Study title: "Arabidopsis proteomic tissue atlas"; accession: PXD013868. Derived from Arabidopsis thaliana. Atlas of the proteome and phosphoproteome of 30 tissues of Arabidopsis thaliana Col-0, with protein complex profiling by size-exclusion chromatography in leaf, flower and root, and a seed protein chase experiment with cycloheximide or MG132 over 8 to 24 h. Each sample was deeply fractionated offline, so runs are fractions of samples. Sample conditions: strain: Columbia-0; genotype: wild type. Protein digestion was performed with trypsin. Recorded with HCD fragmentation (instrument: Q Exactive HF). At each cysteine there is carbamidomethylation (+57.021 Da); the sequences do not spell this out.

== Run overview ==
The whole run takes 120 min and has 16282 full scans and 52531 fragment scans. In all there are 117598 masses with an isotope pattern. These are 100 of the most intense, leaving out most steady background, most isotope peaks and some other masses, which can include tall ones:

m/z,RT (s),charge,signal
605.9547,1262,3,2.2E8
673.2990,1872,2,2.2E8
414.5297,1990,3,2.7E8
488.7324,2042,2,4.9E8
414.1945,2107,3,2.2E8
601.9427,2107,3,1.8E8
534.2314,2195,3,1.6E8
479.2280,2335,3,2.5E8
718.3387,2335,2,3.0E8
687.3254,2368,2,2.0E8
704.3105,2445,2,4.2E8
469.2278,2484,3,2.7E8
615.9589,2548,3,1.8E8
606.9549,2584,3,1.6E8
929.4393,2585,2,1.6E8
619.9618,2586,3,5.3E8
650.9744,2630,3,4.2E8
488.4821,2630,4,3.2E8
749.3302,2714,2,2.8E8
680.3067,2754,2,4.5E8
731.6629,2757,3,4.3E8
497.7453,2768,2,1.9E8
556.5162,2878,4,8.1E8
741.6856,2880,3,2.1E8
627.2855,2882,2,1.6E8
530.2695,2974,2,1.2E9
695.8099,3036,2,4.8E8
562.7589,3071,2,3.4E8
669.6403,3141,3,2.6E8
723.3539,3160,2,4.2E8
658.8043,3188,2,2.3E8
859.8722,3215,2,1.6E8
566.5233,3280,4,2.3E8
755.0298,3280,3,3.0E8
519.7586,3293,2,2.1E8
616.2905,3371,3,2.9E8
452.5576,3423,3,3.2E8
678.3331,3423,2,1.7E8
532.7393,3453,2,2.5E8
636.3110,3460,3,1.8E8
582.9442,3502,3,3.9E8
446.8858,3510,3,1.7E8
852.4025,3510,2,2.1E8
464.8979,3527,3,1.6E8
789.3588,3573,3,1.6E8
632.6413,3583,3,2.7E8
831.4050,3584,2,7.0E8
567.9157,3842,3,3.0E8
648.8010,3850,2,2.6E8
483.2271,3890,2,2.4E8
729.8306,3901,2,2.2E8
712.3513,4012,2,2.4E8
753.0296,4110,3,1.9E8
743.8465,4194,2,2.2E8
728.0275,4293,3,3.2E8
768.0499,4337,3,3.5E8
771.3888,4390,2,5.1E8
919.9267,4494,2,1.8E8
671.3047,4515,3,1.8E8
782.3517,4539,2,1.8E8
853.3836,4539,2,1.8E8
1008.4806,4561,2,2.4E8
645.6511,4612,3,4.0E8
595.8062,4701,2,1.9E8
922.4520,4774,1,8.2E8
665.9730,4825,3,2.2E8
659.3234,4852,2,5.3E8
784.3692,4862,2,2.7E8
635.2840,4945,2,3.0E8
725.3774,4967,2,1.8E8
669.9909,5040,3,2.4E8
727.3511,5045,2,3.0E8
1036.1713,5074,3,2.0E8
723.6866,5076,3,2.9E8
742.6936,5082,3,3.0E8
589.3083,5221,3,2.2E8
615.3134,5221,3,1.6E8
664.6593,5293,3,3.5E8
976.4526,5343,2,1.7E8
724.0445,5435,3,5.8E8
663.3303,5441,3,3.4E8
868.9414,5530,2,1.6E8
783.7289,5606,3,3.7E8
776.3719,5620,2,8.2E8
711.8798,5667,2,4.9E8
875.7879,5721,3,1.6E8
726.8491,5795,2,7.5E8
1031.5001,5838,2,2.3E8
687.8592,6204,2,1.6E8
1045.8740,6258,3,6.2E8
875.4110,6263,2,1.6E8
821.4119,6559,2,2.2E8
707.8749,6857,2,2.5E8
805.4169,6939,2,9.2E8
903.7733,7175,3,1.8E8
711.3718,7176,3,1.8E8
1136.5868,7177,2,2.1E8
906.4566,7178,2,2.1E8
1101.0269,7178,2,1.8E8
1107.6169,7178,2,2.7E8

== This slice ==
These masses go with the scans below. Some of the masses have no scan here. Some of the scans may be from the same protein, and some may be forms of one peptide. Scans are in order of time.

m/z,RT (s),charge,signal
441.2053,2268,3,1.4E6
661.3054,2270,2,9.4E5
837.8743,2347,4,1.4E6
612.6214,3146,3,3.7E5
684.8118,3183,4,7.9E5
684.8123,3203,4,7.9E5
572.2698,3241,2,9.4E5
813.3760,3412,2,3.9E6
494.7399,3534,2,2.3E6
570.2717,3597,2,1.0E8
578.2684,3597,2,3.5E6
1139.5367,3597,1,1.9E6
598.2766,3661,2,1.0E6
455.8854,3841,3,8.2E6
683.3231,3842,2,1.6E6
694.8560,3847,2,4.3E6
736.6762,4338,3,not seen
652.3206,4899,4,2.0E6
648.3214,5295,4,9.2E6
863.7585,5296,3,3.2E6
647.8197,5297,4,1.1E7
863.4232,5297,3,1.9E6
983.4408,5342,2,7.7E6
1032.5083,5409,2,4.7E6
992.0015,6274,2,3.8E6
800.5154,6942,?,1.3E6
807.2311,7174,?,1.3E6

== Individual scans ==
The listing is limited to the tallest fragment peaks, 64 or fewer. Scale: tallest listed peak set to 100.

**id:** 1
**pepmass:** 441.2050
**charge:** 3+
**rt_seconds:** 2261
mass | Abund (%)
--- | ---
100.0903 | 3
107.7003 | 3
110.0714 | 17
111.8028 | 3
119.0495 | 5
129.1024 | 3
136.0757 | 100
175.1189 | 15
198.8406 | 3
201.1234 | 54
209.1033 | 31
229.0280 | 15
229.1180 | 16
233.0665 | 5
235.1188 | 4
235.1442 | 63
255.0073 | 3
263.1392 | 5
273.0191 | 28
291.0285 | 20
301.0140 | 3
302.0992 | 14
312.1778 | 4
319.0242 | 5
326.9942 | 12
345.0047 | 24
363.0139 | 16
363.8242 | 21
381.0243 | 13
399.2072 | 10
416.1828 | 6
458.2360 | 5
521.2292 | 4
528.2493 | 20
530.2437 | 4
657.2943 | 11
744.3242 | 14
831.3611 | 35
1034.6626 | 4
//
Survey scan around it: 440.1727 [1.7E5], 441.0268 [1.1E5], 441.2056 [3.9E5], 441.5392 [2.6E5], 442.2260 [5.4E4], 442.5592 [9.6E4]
Sequences that fit:
1. YVDLSSEESHR, 0.99
Ion assignments: 175.1189 (y1), 312.1778 (y2), 399.2072 (y3), 528.2493 (y4), 657.2943 (y5), 744.3242 (y6), 831.3611 (y7), 416.1828 (y7(2+)), 530.2437 (y9(2+)), 263.1392 (b2), 521.2292 (y9-H2O(2+)), 235.1442 (a2), 201.1234 (internal-LS), 229.1180 (internal-DL), 110.0714 (imm(H)), 136.0757 (imm(Y))

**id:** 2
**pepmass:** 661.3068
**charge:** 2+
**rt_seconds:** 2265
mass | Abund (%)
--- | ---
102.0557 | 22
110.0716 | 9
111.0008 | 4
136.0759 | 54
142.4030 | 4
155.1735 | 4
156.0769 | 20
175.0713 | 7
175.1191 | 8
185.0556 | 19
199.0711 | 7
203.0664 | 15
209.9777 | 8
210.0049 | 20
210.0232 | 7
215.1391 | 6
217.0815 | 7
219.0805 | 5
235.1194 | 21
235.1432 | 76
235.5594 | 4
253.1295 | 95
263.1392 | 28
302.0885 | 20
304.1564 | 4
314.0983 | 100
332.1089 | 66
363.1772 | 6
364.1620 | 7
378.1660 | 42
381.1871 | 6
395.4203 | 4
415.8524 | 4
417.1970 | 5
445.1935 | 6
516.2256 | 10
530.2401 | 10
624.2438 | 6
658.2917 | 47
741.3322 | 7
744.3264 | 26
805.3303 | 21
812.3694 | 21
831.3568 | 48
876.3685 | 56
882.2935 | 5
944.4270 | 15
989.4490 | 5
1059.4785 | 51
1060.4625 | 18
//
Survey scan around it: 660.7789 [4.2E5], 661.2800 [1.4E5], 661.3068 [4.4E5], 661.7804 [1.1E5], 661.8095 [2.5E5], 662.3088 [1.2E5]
The same neutral mass as scan 1, at another charge and at about the same time. The peaks in common include scan 1's b2, y1, y6, y7 and y9(2+).
Sequences that fit:
1. YVDLSSEESHR, 0.99
Ion assignments: 175.1191 (y1), 744.3264 (y6), 831.3568 (y7), 1059.4785 (y9), 530.2401 (y9(2+)), 263.1392 (b2), 378.1660 (b3), 235.1432 (a2), 417.1970 (internal-LSSE), 102.0557 (imm(E)), 110.0716 (imm(H)), 136.0759 (imm(Y))

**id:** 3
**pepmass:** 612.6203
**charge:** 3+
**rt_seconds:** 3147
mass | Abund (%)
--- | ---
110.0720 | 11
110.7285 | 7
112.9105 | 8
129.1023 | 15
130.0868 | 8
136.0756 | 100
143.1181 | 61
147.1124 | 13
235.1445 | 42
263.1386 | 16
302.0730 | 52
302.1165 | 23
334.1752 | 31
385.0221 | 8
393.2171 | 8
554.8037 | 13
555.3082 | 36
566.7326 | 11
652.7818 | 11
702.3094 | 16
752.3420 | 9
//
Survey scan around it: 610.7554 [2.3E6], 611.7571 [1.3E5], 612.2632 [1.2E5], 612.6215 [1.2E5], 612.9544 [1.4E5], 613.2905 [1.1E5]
Sequences that fit:
1. GIYVVTADHGN(deam)AEDM(ox)VK, 0.75
2. other, 0.25
Ion assignments: 147.1124 (y1), 393.2171 (y3), 566.7326 (y10(2+)), 652.7818 (y12(2+)), 702.3094 (y13(2+)), 334.1752 (b3), 129.1023 (y1-H2O), 130.0868 (y1-NH3), 143.1181 (a2), 235.1445 (internal-YV-CO), 263.1386 (internal-YV), 110.0720 (imm(H)), 136.0756 (imm(Y))

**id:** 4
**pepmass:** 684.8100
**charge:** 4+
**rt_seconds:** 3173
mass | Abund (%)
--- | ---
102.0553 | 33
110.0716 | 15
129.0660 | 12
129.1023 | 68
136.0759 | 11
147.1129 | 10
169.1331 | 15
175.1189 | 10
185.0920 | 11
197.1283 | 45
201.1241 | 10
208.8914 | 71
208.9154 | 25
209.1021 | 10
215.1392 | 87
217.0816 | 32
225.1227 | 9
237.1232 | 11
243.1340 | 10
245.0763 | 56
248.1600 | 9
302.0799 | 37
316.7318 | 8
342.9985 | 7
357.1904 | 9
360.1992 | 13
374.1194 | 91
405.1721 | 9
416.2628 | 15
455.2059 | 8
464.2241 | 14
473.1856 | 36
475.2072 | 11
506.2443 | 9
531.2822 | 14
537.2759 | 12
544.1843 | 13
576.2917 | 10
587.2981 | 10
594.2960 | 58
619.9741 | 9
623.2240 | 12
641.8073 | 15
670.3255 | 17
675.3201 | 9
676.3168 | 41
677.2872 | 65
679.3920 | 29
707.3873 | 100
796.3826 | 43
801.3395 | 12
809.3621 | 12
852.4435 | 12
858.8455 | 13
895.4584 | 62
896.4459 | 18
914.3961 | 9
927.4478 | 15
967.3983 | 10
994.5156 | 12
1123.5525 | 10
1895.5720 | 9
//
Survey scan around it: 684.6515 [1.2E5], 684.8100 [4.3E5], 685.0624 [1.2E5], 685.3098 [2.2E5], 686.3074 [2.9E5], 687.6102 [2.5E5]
Sequences that fit:
1. AHGTAVGLPSEDDM(ox)GN(deam)SEVGHNALGAGR, 0.75
2. AHGTAVGLPSEDDM(ox)GNSEVGHN(deam)ALGAGR, 0.05
3. other, 0.20
The doubt is over which residue is modified.
Ion assignments, taking the likeliest candidate: 175.1189 (y1), 360.1992 (y4), 852.4435 (y9), 641.8073 (y13(2+)), 670.3255 (y14(2+)), 801.3395 (y16(2+)), 677.2872 (y20(3+)), 209.1021 (b2), 537.2759 (b6), 594.2960 (b7), 707.3873 (b8), 914.3961 (y18-H2O(2+)), 576.2917 (b7-H2O), 679.3920 (a8), 544.1843 (internal-PSEDD), 102.0553 (imm(E)), 110.0716 (imm(H))

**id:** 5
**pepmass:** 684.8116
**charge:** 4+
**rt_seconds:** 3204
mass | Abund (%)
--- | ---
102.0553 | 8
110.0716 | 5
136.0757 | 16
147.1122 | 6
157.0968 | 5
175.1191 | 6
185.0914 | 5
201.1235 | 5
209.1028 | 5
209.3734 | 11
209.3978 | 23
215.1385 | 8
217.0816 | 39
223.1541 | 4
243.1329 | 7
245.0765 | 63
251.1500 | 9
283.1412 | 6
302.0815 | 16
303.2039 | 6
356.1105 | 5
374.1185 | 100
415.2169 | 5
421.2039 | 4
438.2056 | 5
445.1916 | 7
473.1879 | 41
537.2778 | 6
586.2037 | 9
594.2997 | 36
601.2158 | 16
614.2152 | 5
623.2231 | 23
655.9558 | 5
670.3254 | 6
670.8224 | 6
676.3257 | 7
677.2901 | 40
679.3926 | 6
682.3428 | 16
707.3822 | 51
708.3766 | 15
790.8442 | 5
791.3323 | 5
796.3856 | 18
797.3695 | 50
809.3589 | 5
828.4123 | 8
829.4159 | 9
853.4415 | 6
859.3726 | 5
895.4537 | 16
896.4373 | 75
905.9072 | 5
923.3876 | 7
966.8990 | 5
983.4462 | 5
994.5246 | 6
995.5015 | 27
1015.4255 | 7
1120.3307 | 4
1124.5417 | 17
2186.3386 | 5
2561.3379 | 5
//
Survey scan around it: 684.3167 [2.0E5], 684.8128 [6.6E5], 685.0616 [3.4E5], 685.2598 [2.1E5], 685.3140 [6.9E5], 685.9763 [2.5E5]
Sequences that fit:
1. AHGTAVGLPSEDDM(ox)GNSEVGHN(deam)ALGAGR, 0.60
2. AHGTAVGLPSEDDM(ox)GN(deam)SEVGHNALGAGR, 0.15
3. other, 0.25
The doubt is over which residue is modified.
Ion assignments, taking the likeliest candidate: 175.1191 (y1), 670.3254 (y14(2+)), 923.3876 (y18(2+)), 966.8990 (y19(2+)), 1015.4255 (y20(2+)), 677.2901 (y20(3+)), 209.1028 (b2), 438.2056 (b5), 537.2778 (b6), 594.2997 (b7), 707.3822 (b8), 679.3926 (a8), 102.0553 (imm(E)), 110.0716 (imm(H)), 670.8224 (y14(2+) M+1)

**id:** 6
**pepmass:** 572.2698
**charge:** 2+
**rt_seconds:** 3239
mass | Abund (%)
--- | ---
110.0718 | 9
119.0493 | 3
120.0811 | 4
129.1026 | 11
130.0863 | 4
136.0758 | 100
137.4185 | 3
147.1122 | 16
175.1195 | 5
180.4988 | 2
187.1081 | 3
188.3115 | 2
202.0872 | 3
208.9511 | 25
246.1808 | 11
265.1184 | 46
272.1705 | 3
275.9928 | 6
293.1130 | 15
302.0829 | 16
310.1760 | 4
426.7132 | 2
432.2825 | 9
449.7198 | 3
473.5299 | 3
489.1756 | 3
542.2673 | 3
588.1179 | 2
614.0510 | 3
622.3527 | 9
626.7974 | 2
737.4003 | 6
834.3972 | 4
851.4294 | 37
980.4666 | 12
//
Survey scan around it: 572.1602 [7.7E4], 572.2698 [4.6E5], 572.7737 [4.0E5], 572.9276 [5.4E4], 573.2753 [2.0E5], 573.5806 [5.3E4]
Sequences that fit:
1. YENDW(kyn)SVVK, 0.90
Ion assignments: 147.1122 (y1), 246.1808 (y2), 432.2825 (y4), 622.3527 (y5), 851.4294 (y7), 980.4666 (y8), 293.1130 (b2), 129.1026 (y1-H2O), 130.0863 (y1-NH3), 834.3972 (y7-NH3), 265.1184 (a2), 187.1081 (internal-SV), 136.0758 (imm(Y))

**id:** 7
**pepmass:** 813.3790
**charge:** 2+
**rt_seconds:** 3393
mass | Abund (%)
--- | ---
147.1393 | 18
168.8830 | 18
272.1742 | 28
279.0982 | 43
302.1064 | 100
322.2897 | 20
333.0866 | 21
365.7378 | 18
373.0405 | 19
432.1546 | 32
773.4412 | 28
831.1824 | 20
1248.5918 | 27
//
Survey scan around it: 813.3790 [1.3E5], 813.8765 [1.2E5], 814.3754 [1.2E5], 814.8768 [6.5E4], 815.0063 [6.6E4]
Sequences that fit:
1. YDVSGSDEPIYQPR, 0.90
Ion assignments: 272.1742 (y2), 773.4412 (y6), 1248.5918 (y11), 279.0982 (b2)

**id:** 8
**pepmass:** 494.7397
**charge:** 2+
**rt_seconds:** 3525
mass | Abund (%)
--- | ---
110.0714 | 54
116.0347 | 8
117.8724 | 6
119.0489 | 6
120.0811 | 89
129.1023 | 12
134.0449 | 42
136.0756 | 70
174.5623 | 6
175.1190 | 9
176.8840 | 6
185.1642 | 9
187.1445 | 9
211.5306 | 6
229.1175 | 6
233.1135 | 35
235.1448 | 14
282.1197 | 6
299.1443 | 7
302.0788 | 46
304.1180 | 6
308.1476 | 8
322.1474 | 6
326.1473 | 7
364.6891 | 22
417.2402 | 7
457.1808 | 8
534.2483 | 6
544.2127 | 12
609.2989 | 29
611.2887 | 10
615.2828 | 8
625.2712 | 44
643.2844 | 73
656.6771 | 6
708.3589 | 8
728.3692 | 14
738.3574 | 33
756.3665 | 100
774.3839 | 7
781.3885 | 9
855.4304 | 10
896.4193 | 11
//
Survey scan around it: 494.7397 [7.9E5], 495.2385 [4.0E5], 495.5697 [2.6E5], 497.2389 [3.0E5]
Sequences that fit:
1. FDGHSVLVD, 0.99
Ion assignments: 134.0449 (y1), 233.1135 (y2), 457.1808 (b4), 544.2127 (b5), 643.2844 (b6), 322.1474 (b6(2+)), 756.3665 (b7), 855.4304 (b8), 116.0347 (y1-H2O), 708.3589 (y7-H2O), 625.2712 (b6-H2O), 738.3574 (b7-H2O), 728.3692 (a7), 282.1197 (internal-GHS), 110.0714 (imm(H)), 120.0811 (imm(F))

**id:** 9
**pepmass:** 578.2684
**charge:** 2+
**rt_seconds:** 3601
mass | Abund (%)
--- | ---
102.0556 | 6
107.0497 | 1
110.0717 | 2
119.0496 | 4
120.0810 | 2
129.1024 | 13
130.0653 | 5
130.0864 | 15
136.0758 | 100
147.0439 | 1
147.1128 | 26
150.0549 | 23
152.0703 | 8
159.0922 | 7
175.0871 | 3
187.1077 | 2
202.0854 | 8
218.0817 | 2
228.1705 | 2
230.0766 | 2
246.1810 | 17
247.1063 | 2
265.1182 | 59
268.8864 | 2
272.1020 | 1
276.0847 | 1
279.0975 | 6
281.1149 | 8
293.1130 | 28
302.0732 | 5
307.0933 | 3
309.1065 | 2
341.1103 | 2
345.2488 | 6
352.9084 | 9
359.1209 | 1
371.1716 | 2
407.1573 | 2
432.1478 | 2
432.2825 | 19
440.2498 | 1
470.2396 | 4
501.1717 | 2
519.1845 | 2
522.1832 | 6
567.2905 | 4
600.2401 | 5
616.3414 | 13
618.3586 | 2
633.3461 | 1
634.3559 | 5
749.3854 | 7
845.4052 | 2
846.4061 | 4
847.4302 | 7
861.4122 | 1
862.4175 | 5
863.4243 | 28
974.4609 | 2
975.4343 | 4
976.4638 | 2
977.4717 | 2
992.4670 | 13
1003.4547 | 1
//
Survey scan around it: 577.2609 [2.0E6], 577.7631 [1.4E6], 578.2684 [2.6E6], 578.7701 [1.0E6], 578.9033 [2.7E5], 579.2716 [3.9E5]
Relative to scan 6, the neutral mass is about 12.00 Da heavier. The peaks in common include that scan's b2, y1, y2 and y4. Moved by the same mass: scan 6's y5 to 634.3559, y7 to 863.4243, y8 to 992.4670.
Sequences that fit:
1. YENDW(ox)SVVK, 0.90
Ion assignments: 147.1128 (y1), 246.1810 (y2), 345.2488 (y3), 432.2825 (y4), 634.3559 (y5), 749.3854 (y6), 863.4243 (y7), 992.4670 (y8), 293.1130 (b2), 407.1573 (b3), 522.1832 (b4), 129.1024 (y1-H2O), 130.0864 (y1-NH3), 228.1705 (y2-H2O), 616.3414 (y5-H2O), 846.4061 (y7-NH3), 974.4609 (y8-H2O), 975.4343 (y8-NH3), 265.1182 (a2), 187.1077 (internal-SV), 230.0766 (internal-ND), 341.1103 (internal-END-H2O), 359.1209 (internal-END), 519.1845 (internal-NDW(ox)S), 102.0556 (imm(E)), 136.0758 (imm(Y)), 159.0922 (imm(W))

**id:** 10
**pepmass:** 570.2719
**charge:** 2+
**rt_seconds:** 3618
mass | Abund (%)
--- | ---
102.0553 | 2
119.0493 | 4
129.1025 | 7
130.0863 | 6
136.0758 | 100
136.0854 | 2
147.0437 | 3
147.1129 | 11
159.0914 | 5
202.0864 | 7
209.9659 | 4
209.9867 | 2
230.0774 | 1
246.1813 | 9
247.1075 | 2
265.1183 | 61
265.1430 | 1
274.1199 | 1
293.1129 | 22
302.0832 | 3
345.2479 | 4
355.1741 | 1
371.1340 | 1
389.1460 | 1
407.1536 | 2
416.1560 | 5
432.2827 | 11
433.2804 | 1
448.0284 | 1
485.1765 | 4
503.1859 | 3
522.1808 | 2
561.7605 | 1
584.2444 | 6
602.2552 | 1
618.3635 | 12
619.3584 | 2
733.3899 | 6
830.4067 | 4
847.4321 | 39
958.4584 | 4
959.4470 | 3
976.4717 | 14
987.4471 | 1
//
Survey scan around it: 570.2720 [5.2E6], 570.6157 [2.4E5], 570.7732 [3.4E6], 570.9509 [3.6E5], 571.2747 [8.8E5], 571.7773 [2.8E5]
Compared with scan 6, this peptide measures about 4.00 Da lighter. Shared peaks include that scan's b2, y1, y2 and y4. Shifted by that mass: that scan's y5 to 618.3635, y7 to 847.4321, y8 to 976.4717.
Sequences that fit:
1. YENDWSVVK, 0.99
Ion assignments: 147.1129 (y1), 246.1813 (y2), 345.2479 (y3), 432.2827 (y4), 618.3635 (y5), 733.3899 (y6), 847.4321 (y7), 976.4717 (y8), 293.1129 (b2), 407.1536 (b3), 522.1808 (b4), 129.1025 (y1-H2O), 130.0863 (y1-NH3), 830.4067 (y7-NH3), 958.4584 (y8-H2O), 959.4470 (y8-NH3), 389.1460 (b3-H2O), 265.1183 (a2), 561.7605 (precursor-NH3(2+)), 230.0774 (internal-ND), 274.1199 (internal-WS), 416.1560 (internal-NDW), 503.1859 (internal-NDWS), 102.0553 (imm(E)), 136.0758 (imm(Y)), 159.0914 (imm(W))

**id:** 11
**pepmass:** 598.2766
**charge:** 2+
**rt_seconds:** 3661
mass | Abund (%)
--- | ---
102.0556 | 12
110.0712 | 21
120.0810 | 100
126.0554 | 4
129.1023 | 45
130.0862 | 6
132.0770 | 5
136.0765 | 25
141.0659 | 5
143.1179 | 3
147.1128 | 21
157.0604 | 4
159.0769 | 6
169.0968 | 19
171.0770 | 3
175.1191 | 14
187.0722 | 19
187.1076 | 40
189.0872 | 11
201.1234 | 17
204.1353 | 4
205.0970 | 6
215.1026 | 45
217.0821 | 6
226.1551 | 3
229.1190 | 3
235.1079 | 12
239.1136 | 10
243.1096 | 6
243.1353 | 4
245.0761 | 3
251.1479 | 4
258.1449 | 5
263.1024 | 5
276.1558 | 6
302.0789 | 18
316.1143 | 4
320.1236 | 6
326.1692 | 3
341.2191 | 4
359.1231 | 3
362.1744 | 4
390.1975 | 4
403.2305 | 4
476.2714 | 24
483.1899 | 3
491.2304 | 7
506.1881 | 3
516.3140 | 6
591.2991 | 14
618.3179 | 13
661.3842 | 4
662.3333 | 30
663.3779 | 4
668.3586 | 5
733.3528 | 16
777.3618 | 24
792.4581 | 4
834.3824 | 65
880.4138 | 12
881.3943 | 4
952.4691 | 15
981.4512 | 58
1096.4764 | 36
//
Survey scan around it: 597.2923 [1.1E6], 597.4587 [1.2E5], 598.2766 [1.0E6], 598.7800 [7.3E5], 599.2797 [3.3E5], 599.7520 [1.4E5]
Sequences that fit:
1. VDFGDADSLEK, 0.99
Ion assignments: 147.1128 (y1), 276.1558 (y2), 476.2714 (y4), 591.2991 (y5), 662.3333 (y6), 777.3618 (y7), 834.3824 (y8), 981.4512 (y9), 491.2304 (y9(2+)), 1096.4764 (y10), 215.1026 (b2), 362.1744 (b3), 129.1023 (y1-H2O), 130.0862 (y1-NH3), 258.1449 (y2-H2O), 187.1076 (a2), 159.0769 (internal-DA-CO), 187.0722 (internal-DA), 201.1234 (internal-SL), 205.0970 (internal-FG), 235.1079 (internal-DF-CO), 243.1353 (internal-LE), 263.1024 (internal-DF), 320.1236 (internal-DFG), 102.0556 (imm(E)), 120.0810 (imm(F))

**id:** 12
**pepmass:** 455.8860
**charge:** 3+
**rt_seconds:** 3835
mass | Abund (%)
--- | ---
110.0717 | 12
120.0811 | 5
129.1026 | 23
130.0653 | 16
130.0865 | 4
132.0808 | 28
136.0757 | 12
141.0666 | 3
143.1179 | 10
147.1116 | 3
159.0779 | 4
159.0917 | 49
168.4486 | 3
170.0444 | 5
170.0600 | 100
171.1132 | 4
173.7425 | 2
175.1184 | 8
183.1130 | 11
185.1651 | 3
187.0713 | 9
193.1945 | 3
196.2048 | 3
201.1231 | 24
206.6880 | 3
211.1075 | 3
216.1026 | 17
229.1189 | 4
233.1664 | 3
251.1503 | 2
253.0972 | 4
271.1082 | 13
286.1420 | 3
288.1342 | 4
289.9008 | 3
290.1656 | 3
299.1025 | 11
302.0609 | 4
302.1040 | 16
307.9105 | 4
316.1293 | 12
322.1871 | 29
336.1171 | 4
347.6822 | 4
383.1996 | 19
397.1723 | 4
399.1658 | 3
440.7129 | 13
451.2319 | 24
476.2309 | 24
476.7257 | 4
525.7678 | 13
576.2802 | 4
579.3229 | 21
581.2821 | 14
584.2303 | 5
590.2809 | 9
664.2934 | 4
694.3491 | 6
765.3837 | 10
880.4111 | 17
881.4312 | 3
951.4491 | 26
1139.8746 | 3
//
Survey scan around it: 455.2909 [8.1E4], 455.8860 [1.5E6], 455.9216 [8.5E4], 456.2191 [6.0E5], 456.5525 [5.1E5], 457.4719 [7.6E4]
Sequences that fit:
1. WEVADADKEFR, 0.99
Ion assignments: 175.1184 (y1), 322.1871 (y2), 451.2319 (y3), 579.3229 (y4), 290.1656 (y4(2+)), 694.3491 (y5), 347.6822 (y5(2+)), 765.3837 (y6), 383.1996 (y6(2+)), 880.4111 (y7), 440.7129 (y7(2+)), 951.4491 (y8), 476.2309 (y8(2+)), 525.7678 (y9(2+)), 590.2809 (y10(2+)), 316.1293 (b2), 581.2821 (y10-H2O(2+)), 288.1342 (a2), 143.1179 (internal-VA-CO), 159.0779 (internal-AD-CO), 171.1132 (internal-VA), 187.0713 (internal-AD), 201.1231 (internal-EV-CO), 211.1075 (internal-EV-H2O), 229.1189 (internal-EV), 286.1420 (internal-VAD), 120.0811 (imm(F)), 159.0917 (imm(W))

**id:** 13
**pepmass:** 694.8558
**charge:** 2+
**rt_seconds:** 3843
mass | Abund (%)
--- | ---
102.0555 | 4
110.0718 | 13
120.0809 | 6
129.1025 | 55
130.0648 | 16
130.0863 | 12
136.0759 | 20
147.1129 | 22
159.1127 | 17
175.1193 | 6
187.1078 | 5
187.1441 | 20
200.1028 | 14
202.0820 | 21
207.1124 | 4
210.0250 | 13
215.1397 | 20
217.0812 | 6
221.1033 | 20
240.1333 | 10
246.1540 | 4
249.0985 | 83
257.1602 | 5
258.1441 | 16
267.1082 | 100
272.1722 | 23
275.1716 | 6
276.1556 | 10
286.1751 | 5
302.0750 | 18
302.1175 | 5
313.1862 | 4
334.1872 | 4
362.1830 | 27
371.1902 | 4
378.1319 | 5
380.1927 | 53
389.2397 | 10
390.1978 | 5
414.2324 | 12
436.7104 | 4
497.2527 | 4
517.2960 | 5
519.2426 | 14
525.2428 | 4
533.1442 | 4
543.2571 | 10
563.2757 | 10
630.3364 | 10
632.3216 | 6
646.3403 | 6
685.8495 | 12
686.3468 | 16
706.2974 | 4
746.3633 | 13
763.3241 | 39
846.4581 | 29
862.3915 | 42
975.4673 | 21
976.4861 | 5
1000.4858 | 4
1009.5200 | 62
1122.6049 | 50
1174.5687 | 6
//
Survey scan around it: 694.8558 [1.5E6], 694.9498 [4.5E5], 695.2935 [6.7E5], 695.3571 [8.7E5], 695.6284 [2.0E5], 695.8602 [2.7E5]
Sequences that fit:
1. EHIYSLEQLEK, 0.99
Ion assignments: 147.1129 (y1), 276.1556 (y2), 389.2397 (y3), 517.2960 (y4), 646.3403 (y5), 846.4581 (y7), 1009.5200 (y8), 1122.6049 (y9), 630.3364 (y10(2+)), 267.1082 (b2), 380.1927 (b3), 543.2571 (b4), 436.7104 (b7(2+)), 129.1025 (y1-H2O), 130.0863 (y1-NH3), 258.1441 (y2-H2O), 249.0985 (b2-H2O), 362.1830 (b3-H2O), 525.2428 (b4-H2O), 102.0555 (a1), 685.8495 (precursor-H2O(2+)), 686.3468 (precursor-NH3(2+)), 371.1902 (internal-LEQ), 110.0718 (imm(H)), 136.0759 (imm(Y))

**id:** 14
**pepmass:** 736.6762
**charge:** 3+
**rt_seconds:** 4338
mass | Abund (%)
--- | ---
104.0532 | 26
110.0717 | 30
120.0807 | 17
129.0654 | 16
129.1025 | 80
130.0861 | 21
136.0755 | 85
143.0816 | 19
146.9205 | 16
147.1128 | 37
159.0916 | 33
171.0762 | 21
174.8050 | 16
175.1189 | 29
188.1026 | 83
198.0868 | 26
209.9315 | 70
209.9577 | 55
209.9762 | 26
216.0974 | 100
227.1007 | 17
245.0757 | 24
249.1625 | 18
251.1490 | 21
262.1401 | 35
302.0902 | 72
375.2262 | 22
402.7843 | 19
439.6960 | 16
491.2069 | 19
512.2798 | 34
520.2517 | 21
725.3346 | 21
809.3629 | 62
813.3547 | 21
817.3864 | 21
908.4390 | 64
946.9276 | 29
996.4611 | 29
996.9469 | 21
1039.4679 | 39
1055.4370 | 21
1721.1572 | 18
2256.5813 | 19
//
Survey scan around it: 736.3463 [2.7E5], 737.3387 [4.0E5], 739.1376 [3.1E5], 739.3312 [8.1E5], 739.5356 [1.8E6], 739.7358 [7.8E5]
Sequences that fit: unassigned

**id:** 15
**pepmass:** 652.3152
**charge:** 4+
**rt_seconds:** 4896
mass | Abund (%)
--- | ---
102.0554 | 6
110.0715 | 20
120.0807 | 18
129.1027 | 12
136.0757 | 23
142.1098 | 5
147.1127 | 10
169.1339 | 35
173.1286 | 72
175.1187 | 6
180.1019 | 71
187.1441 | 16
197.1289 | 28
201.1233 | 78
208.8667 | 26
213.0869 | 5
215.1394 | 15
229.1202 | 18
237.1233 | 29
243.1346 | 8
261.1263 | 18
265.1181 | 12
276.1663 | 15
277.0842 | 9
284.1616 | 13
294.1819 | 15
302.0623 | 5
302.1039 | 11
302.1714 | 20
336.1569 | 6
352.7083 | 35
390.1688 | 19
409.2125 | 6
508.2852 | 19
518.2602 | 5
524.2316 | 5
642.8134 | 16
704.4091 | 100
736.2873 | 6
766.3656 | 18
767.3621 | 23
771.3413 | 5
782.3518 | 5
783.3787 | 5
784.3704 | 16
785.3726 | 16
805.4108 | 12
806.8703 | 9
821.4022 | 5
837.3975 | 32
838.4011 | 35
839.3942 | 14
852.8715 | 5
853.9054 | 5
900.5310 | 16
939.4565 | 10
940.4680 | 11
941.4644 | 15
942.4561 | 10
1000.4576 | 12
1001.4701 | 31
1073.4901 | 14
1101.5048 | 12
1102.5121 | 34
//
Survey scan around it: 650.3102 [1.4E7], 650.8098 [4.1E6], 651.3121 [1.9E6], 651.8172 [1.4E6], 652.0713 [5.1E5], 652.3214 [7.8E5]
Sequences that fit:
1. LM(ox)ELESEFSAHNYHPVPVVFSR isolated at M+2, 0.70
2. LM(ox)ELESEFSAHN(deam)YHPVPVVFSR isolated at M+1, 0.20
The extra dalton could be deamidation or an isotope peak.
Ion assignments, taking the likeliest candidate: 175.1187 (y1), 409.2125 (y3), 508.2852 (y4), 704.4091 (y6), 352.7083 (y6(2+)), 900.5310 (y8), 805.4108 (y14(2+)), 261.1263 (b2), 390.1688 (b3), 852.8715 (b14(2+)), 197.1289 (b2-CH4SO), 784.3704 (b7-CH4SO), 294.1819 (internal-PVP), 102.0554 (imm(E)), 110.0715 (imm(H)), 120.0807 (imm(F)), 136.0757 (imm(Y)), 785.3726 (b7-CH4SO M+1)

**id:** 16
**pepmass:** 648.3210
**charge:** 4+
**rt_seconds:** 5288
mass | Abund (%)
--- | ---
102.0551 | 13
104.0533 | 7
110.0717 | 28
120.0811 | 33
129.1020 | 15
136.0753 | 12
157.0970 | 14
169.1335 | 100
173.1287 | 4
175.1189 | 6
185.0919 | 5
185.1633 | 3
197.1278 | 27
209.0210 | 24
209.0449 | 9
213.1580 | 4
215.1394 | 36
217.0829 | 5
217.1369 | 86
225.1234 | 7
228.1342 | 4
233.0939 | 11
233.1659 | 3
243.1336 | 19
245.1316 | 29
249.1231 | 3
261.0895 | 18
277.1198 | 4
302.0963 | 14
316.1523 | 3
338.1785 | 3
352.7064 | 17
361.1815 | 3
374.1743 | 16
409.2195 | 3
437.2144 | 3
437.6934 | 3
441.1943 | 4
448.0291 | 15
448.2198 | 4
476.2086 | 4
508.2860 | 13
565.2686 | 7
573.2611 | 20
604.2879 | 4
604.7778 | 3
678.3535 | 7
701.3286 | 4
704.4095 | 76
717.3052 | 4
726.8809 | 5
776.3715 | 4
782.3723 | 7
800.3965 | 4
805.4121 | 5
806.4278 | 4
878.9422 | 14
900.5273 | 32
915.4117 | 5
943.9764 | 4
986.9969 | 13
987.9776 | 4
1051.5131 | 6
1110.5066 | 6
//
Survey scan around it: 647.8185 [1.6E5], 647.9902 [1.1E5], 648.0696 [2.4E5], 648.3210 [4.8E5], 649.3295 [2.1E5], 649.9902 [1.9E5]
Sequences that fit:
1. LMELESEFSAHNYHPVPVVFSR isolated at M+2, 0.99
Ion assignments: 175.1189 (y1), 409.2195 (y3), 508.2860 (y4), 704.4095 (y6), 352.7064 (y6(2+)), 900.5273 (y8), 805.4121 (y14(2+)), 878.9422 (y15(2+)), 986.9969 (y17(2+)), 1051.5131 (y18(2+)), 701.3286 (y18(3+)), 245.1316 (b2), 374.1743 (b3), 776.3715 (b20(3+)), 217.1369 (a2), 169.1335 (internal-PV-CO), 197.1278 (internal-PV), 215.1394 (internal-EL-CO), 217.0829 (internal-ES), 225.1234 (internal-EL-H2O), 233.0939 (internal-ME-CO), 243.1336 (internal-EL), 249.1231 (internal-EF-CO), 261.0895 (internal-ME), 277.1198 (internal-EF), 102.0551 (imm(E)), 104.0533 (imm(M)), 110.0717 (imm(H)), 120.0811 (imm(F)), 136.0753 (imm(Y))

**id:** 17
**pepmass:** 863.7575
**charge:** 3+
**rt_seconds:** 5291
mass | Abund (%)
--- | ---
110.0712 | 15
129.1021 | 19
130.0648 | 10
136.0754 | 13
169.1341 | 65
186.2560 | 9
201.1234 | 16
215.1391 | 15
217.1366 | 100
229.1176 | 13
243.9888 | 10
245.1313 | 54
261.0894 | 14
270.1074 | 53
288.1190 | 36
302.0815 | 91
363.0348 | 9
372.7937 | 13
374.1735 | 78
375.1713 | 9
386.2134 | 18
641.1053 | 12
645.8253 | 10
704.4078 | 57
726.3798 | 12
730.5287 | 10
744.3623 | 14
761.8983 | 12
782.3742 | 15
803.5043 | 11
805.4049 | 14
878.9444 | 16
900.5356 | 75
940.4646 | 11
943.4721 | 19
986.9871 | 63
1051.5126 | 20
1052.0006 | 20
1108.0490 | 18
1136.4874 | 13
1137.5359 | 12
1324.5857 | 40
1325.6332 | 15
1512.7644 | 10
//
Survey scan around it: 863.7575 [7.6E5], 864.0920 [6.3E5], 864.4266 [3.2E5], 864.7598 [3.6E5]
Sequences that fit:
1. LMELESEFSAHNYHPVPVVFSR isolated at M+1, 0.99
Ion assignments: 704.4078 (y6), 900.5356 (y8), 726.3798 (y12(2+)), 761.8983 (y13(2+)), 878.9444 (y15(2+)), 943.4721 (y16(2+)), 986.9871 (y17(2+)), 1051.5126 (y18(2+)), 1108.0490 (y19(2+)), 245.1313 (b2), 374.1735 (b3), 217.1366 (a2), 261.0894 (internal-ME), 110.0712 (imm(H)), 136.0754 (imm(Y))

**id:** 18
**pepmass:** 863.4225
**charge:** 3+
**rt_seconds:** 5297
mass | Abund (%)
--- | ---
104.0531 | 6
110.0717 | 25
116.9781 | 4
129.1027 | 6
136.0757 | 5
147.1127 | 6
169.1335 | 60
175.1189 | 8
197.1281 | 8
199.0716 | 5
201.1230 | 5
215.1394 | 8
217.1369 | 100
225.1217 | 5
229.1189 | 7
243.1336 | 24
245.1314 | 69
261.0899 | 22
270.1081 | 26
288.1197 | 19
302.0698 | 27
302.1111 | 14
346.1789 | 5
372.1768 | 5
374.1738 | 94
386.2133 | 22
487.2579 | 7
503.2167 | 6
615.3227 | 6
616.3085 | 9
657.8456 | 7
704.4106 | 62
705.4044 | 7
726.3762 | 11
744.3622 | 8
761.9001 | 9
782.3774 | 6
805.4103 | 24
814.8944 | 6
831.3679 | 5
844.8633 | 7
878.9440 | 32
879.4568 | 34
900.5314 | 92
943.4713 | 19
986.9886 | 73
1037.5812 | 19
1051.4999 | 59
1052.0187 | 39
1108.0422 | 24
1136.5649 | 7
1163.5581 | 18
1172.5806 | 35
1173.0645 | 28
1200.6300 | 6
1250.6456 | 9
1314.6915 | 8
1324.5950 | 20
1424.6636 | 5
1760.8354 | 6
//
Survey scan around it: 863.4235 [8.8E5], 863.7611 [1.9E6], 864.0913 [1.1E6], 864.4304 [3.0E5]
Sequences that fit:
1. LMELESEFSAHNYHPVPVVFSR, 0.99
Ion assignments: 175.1189 (y1), 704.4106 (y6), 900.5314 (y8), 1037.5812 (y9), 1200.6300 (y10), 1314.6915 (y11), 657.8456 (y11(2+)), 726.3762 (y12(2+)), 761.9001 (y13(2+)), 805.4103 (y14(2+)), 878.9440 (y15(2+)), 943.4713 (y16(2+)), 986.9886 (y17(2+)), 1051.4999 (y18(2+)), 1108.0422 (y19(2+)), 1172.5806 (y20(2+)), 245.1314 (b2), 374.1738 (b3), 487.2579 (b4), 616.3085 (b5), 844.8633 (b14(2+)), 1163.5581 (y20-H2O(2+)), 217.1369 (a2), 346.1789 (a3), 169.1335 (internal-PV-CO), 197.1281 (internal-PV), 215.1394 (internal-EL-CO), 225.1217 (internal-EL-H2O), 243.1336 (internal-EL), 261.0899 (internal-ME), 372.1768 (internal-ELE), 503.2167 (internal-MELE), 104.0531 (imm(M)), 110.0717 (imm(H)), 136.0757 (imm(Y))

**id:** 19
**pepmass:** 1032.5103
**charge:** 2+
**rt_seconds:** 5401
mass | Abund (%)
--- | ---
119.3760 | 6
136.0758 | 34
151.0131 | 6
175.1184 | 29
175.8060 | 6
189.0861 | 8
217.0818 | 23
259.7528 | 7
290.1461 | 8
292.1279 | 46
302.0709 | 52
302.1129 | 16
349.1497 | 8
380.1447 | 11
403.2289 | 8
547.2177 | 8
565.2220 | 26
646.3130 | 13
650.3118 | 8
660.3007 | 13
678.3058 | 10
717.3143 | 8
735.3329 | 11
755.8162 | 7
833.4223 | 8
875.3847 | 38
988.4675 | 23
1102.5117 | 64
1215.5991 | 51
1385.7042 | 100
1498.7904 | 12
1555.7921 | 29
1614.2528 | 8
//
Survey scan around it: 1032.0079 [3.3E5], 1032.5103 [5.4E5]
Sequences that fit:
1. SEYQGIGLINLNDNEIDR isolated at M+1, 0.99
Ion assignments: 175.1184 (y1), 290.1461 (y2), 403.2289 (y3), 646.3130 (y5), 875.3847 (y7), 988.4675 (y8), 1102.5117 (y9), 1215.5991 (y10), 1385.7042 (y12), 1498.7904 (y13), 1555.7921 (y14), 217.0818 (b2), 380.1447 (b3), 565.2220 (b5), 678.3058 (b6), 735.3329 (b7), 833.4223 (y15-H2O(2+)), 547.2177 (b5-H2O), 660.3007 (b6-H2O), 717.3143 (b7-H2O), 189.0861 (a2), 650.3118 (a6), 292.1279 (internal-YQ), 349.1497 (internal-YQG), 136.0758 (imm(Y))

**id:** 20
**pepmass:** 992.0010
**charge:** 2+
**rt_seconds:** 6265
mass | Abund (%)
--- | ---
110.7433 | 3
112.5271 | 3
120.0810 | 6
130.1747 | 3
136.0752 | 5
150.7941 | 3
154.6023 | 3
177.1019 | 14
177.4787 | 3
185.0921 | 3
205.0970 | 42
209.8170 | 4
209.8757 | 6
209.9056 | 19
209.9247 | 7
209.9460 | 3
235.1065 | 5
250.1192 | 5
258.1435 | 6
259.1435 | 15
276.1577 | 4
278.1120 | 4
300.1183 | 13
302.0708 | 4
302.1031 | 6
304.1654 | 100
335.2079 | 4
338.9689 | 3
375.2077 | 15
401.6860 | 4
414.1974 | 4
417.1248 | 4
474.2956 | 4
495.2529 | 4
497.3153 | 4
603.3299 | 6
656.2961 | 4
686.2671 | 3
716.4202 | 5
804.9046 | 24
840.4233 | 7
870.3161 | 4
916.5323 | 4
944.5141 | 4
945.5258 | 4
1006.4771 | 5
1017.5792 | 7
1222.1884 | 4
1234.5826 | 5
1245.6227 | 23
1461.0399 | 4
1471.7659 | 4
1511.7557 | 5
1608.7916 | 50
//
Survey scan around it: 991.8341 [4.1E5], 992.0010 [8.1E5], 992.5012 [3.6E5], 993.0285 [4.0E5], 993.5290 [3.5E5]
Sequences that fit:
1. GFVAPSDYETSLIEVVEK, 0.99
Ion assignments: 276.1577 (y2), 474.2956 (y4), 603.3299 (y5), 716.4202 (y6), 916.5323 (y8), 1017.5792 (y9), 1511.7557 (y13), 804.9046 (y14(2+)), 840.4233 (y15(2+)), 205.0970 (b2), 304.1654 (b3), 375.2077 (b4), 1608.7916 (b15), 258.1435 (y2-H2O), 656.2961 (b7-H2O), 177.1019 (a2), 185.0921 (internal-PS), 300.1183 (internal-PSD), 120.0810 (imm(F)), 136.0752 (imm(Y))

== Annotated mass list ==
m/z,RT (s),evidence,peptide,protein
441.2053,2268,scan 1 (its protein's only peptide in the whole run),YVDLSSEESHR,hypothetical protein (A0A7G2EUG7) (rests on one peptide)
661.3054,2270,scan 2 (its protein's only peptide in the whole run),YVDLSSEESHR,hypothetical protein (A0A7G2EUG7) (rests on one peptide)
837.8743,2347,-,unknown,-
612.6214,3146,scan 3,GIYVVTADHGN(deam)AEDM(ox)VK (uncertain),"PGM2 (or a close relative), if the peptide is right"
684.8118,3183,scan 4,AHGTAVGLPSEDDM(ox)GN(deam)SEVGHNALGAGR (site uncertain),PGM2 (or a close relative)
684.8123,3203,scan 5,AHGTAVGLPSEDDM(ox)GNSEVGHN(deam)ALGAGR (uncertain),"PGM2 (or a close relative), if the peptide is right"
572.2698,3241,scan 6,YENDW(kyn)SVVK,PGM2
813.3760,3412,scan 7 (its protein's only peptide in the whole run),YDVSGSDEPIYQPR,J domain-containing protein (A0A384L618) (rests on one peptide)
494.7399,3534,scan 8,FDGHSVLVD,Phospholipase-like protein (PEARLI 4) family protein (A0A5S9WZT4)
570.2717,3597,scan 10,YENDWSVVK,PGM2
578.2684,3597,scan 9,YENDW(ox)SVVK,PGM2
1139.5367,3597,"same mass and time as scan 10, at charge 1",YENDWSVVK,PGM2
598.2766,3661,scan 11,VDFGDADSLEK,DELTA-OAT
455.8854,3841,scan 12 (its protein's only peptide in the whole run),WEVADADKEFR,HUB2 (rests on one peptide)
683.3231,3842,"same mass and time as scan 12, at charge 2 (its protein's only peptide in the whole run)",WEVADADKEFR,HUB2 (rests on one peptide)
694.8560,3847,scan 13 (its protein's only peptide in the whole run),EHIYSLEQLEK,PHR1 (rests on one peptide)
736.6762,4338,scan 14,unknown,-
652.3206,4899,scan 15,LM(ox)ELESEFSAHNYHPVPVVFSR isolated at M+2 (uncertain),DELTA-OAT
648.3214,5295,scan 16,LMELESEFSAHNYHPVPVVFSR isolated at M+2,DELTA-OAT
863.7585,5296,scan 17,LMELESEFSAHNYHPVPVVFSR isolated at M+1,DELTA-OAT
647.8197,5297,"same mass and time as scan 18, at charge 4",LMELESEFSAHNYHPVPVVFSR,DELTA-OAT
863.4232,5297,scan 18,LMELESEFSAHNYHPVPVVFSR,DELTA-OAT
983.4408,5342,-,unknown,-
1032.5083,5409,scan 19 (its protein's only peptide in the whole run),SEYQGIGLINLNDNEIDR isolated at M+1,hypothetical protein (A0A7G2E7V6) (rests on one peptide)
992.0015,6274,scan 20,GFVAPSDYETSLIEVVEK,PGM2
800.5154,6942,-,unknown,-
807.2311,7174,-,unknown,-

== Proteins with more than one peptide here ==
- Scans 4, 6, 9, 10 and 20: 3 peptides of Probable 2,3-bisphosphoglycerate-independent phosphoglycerate mutase 2 (PGM2, Q9M9K1). These scans cover residues 66-93, 215-223 and 543-560 of its 560 residues. 1 of the peptides could also come from a close relative. Scans 3 and 5 may belong here too.
- Scans 11, 15, 16, 17 and 18: 2 peptides of Ornithine aminotransferase, mitochondrial (DELTA-OAT, Q9FNK4). These scans cover residues 43-64 and 207-217 of its 475 residues.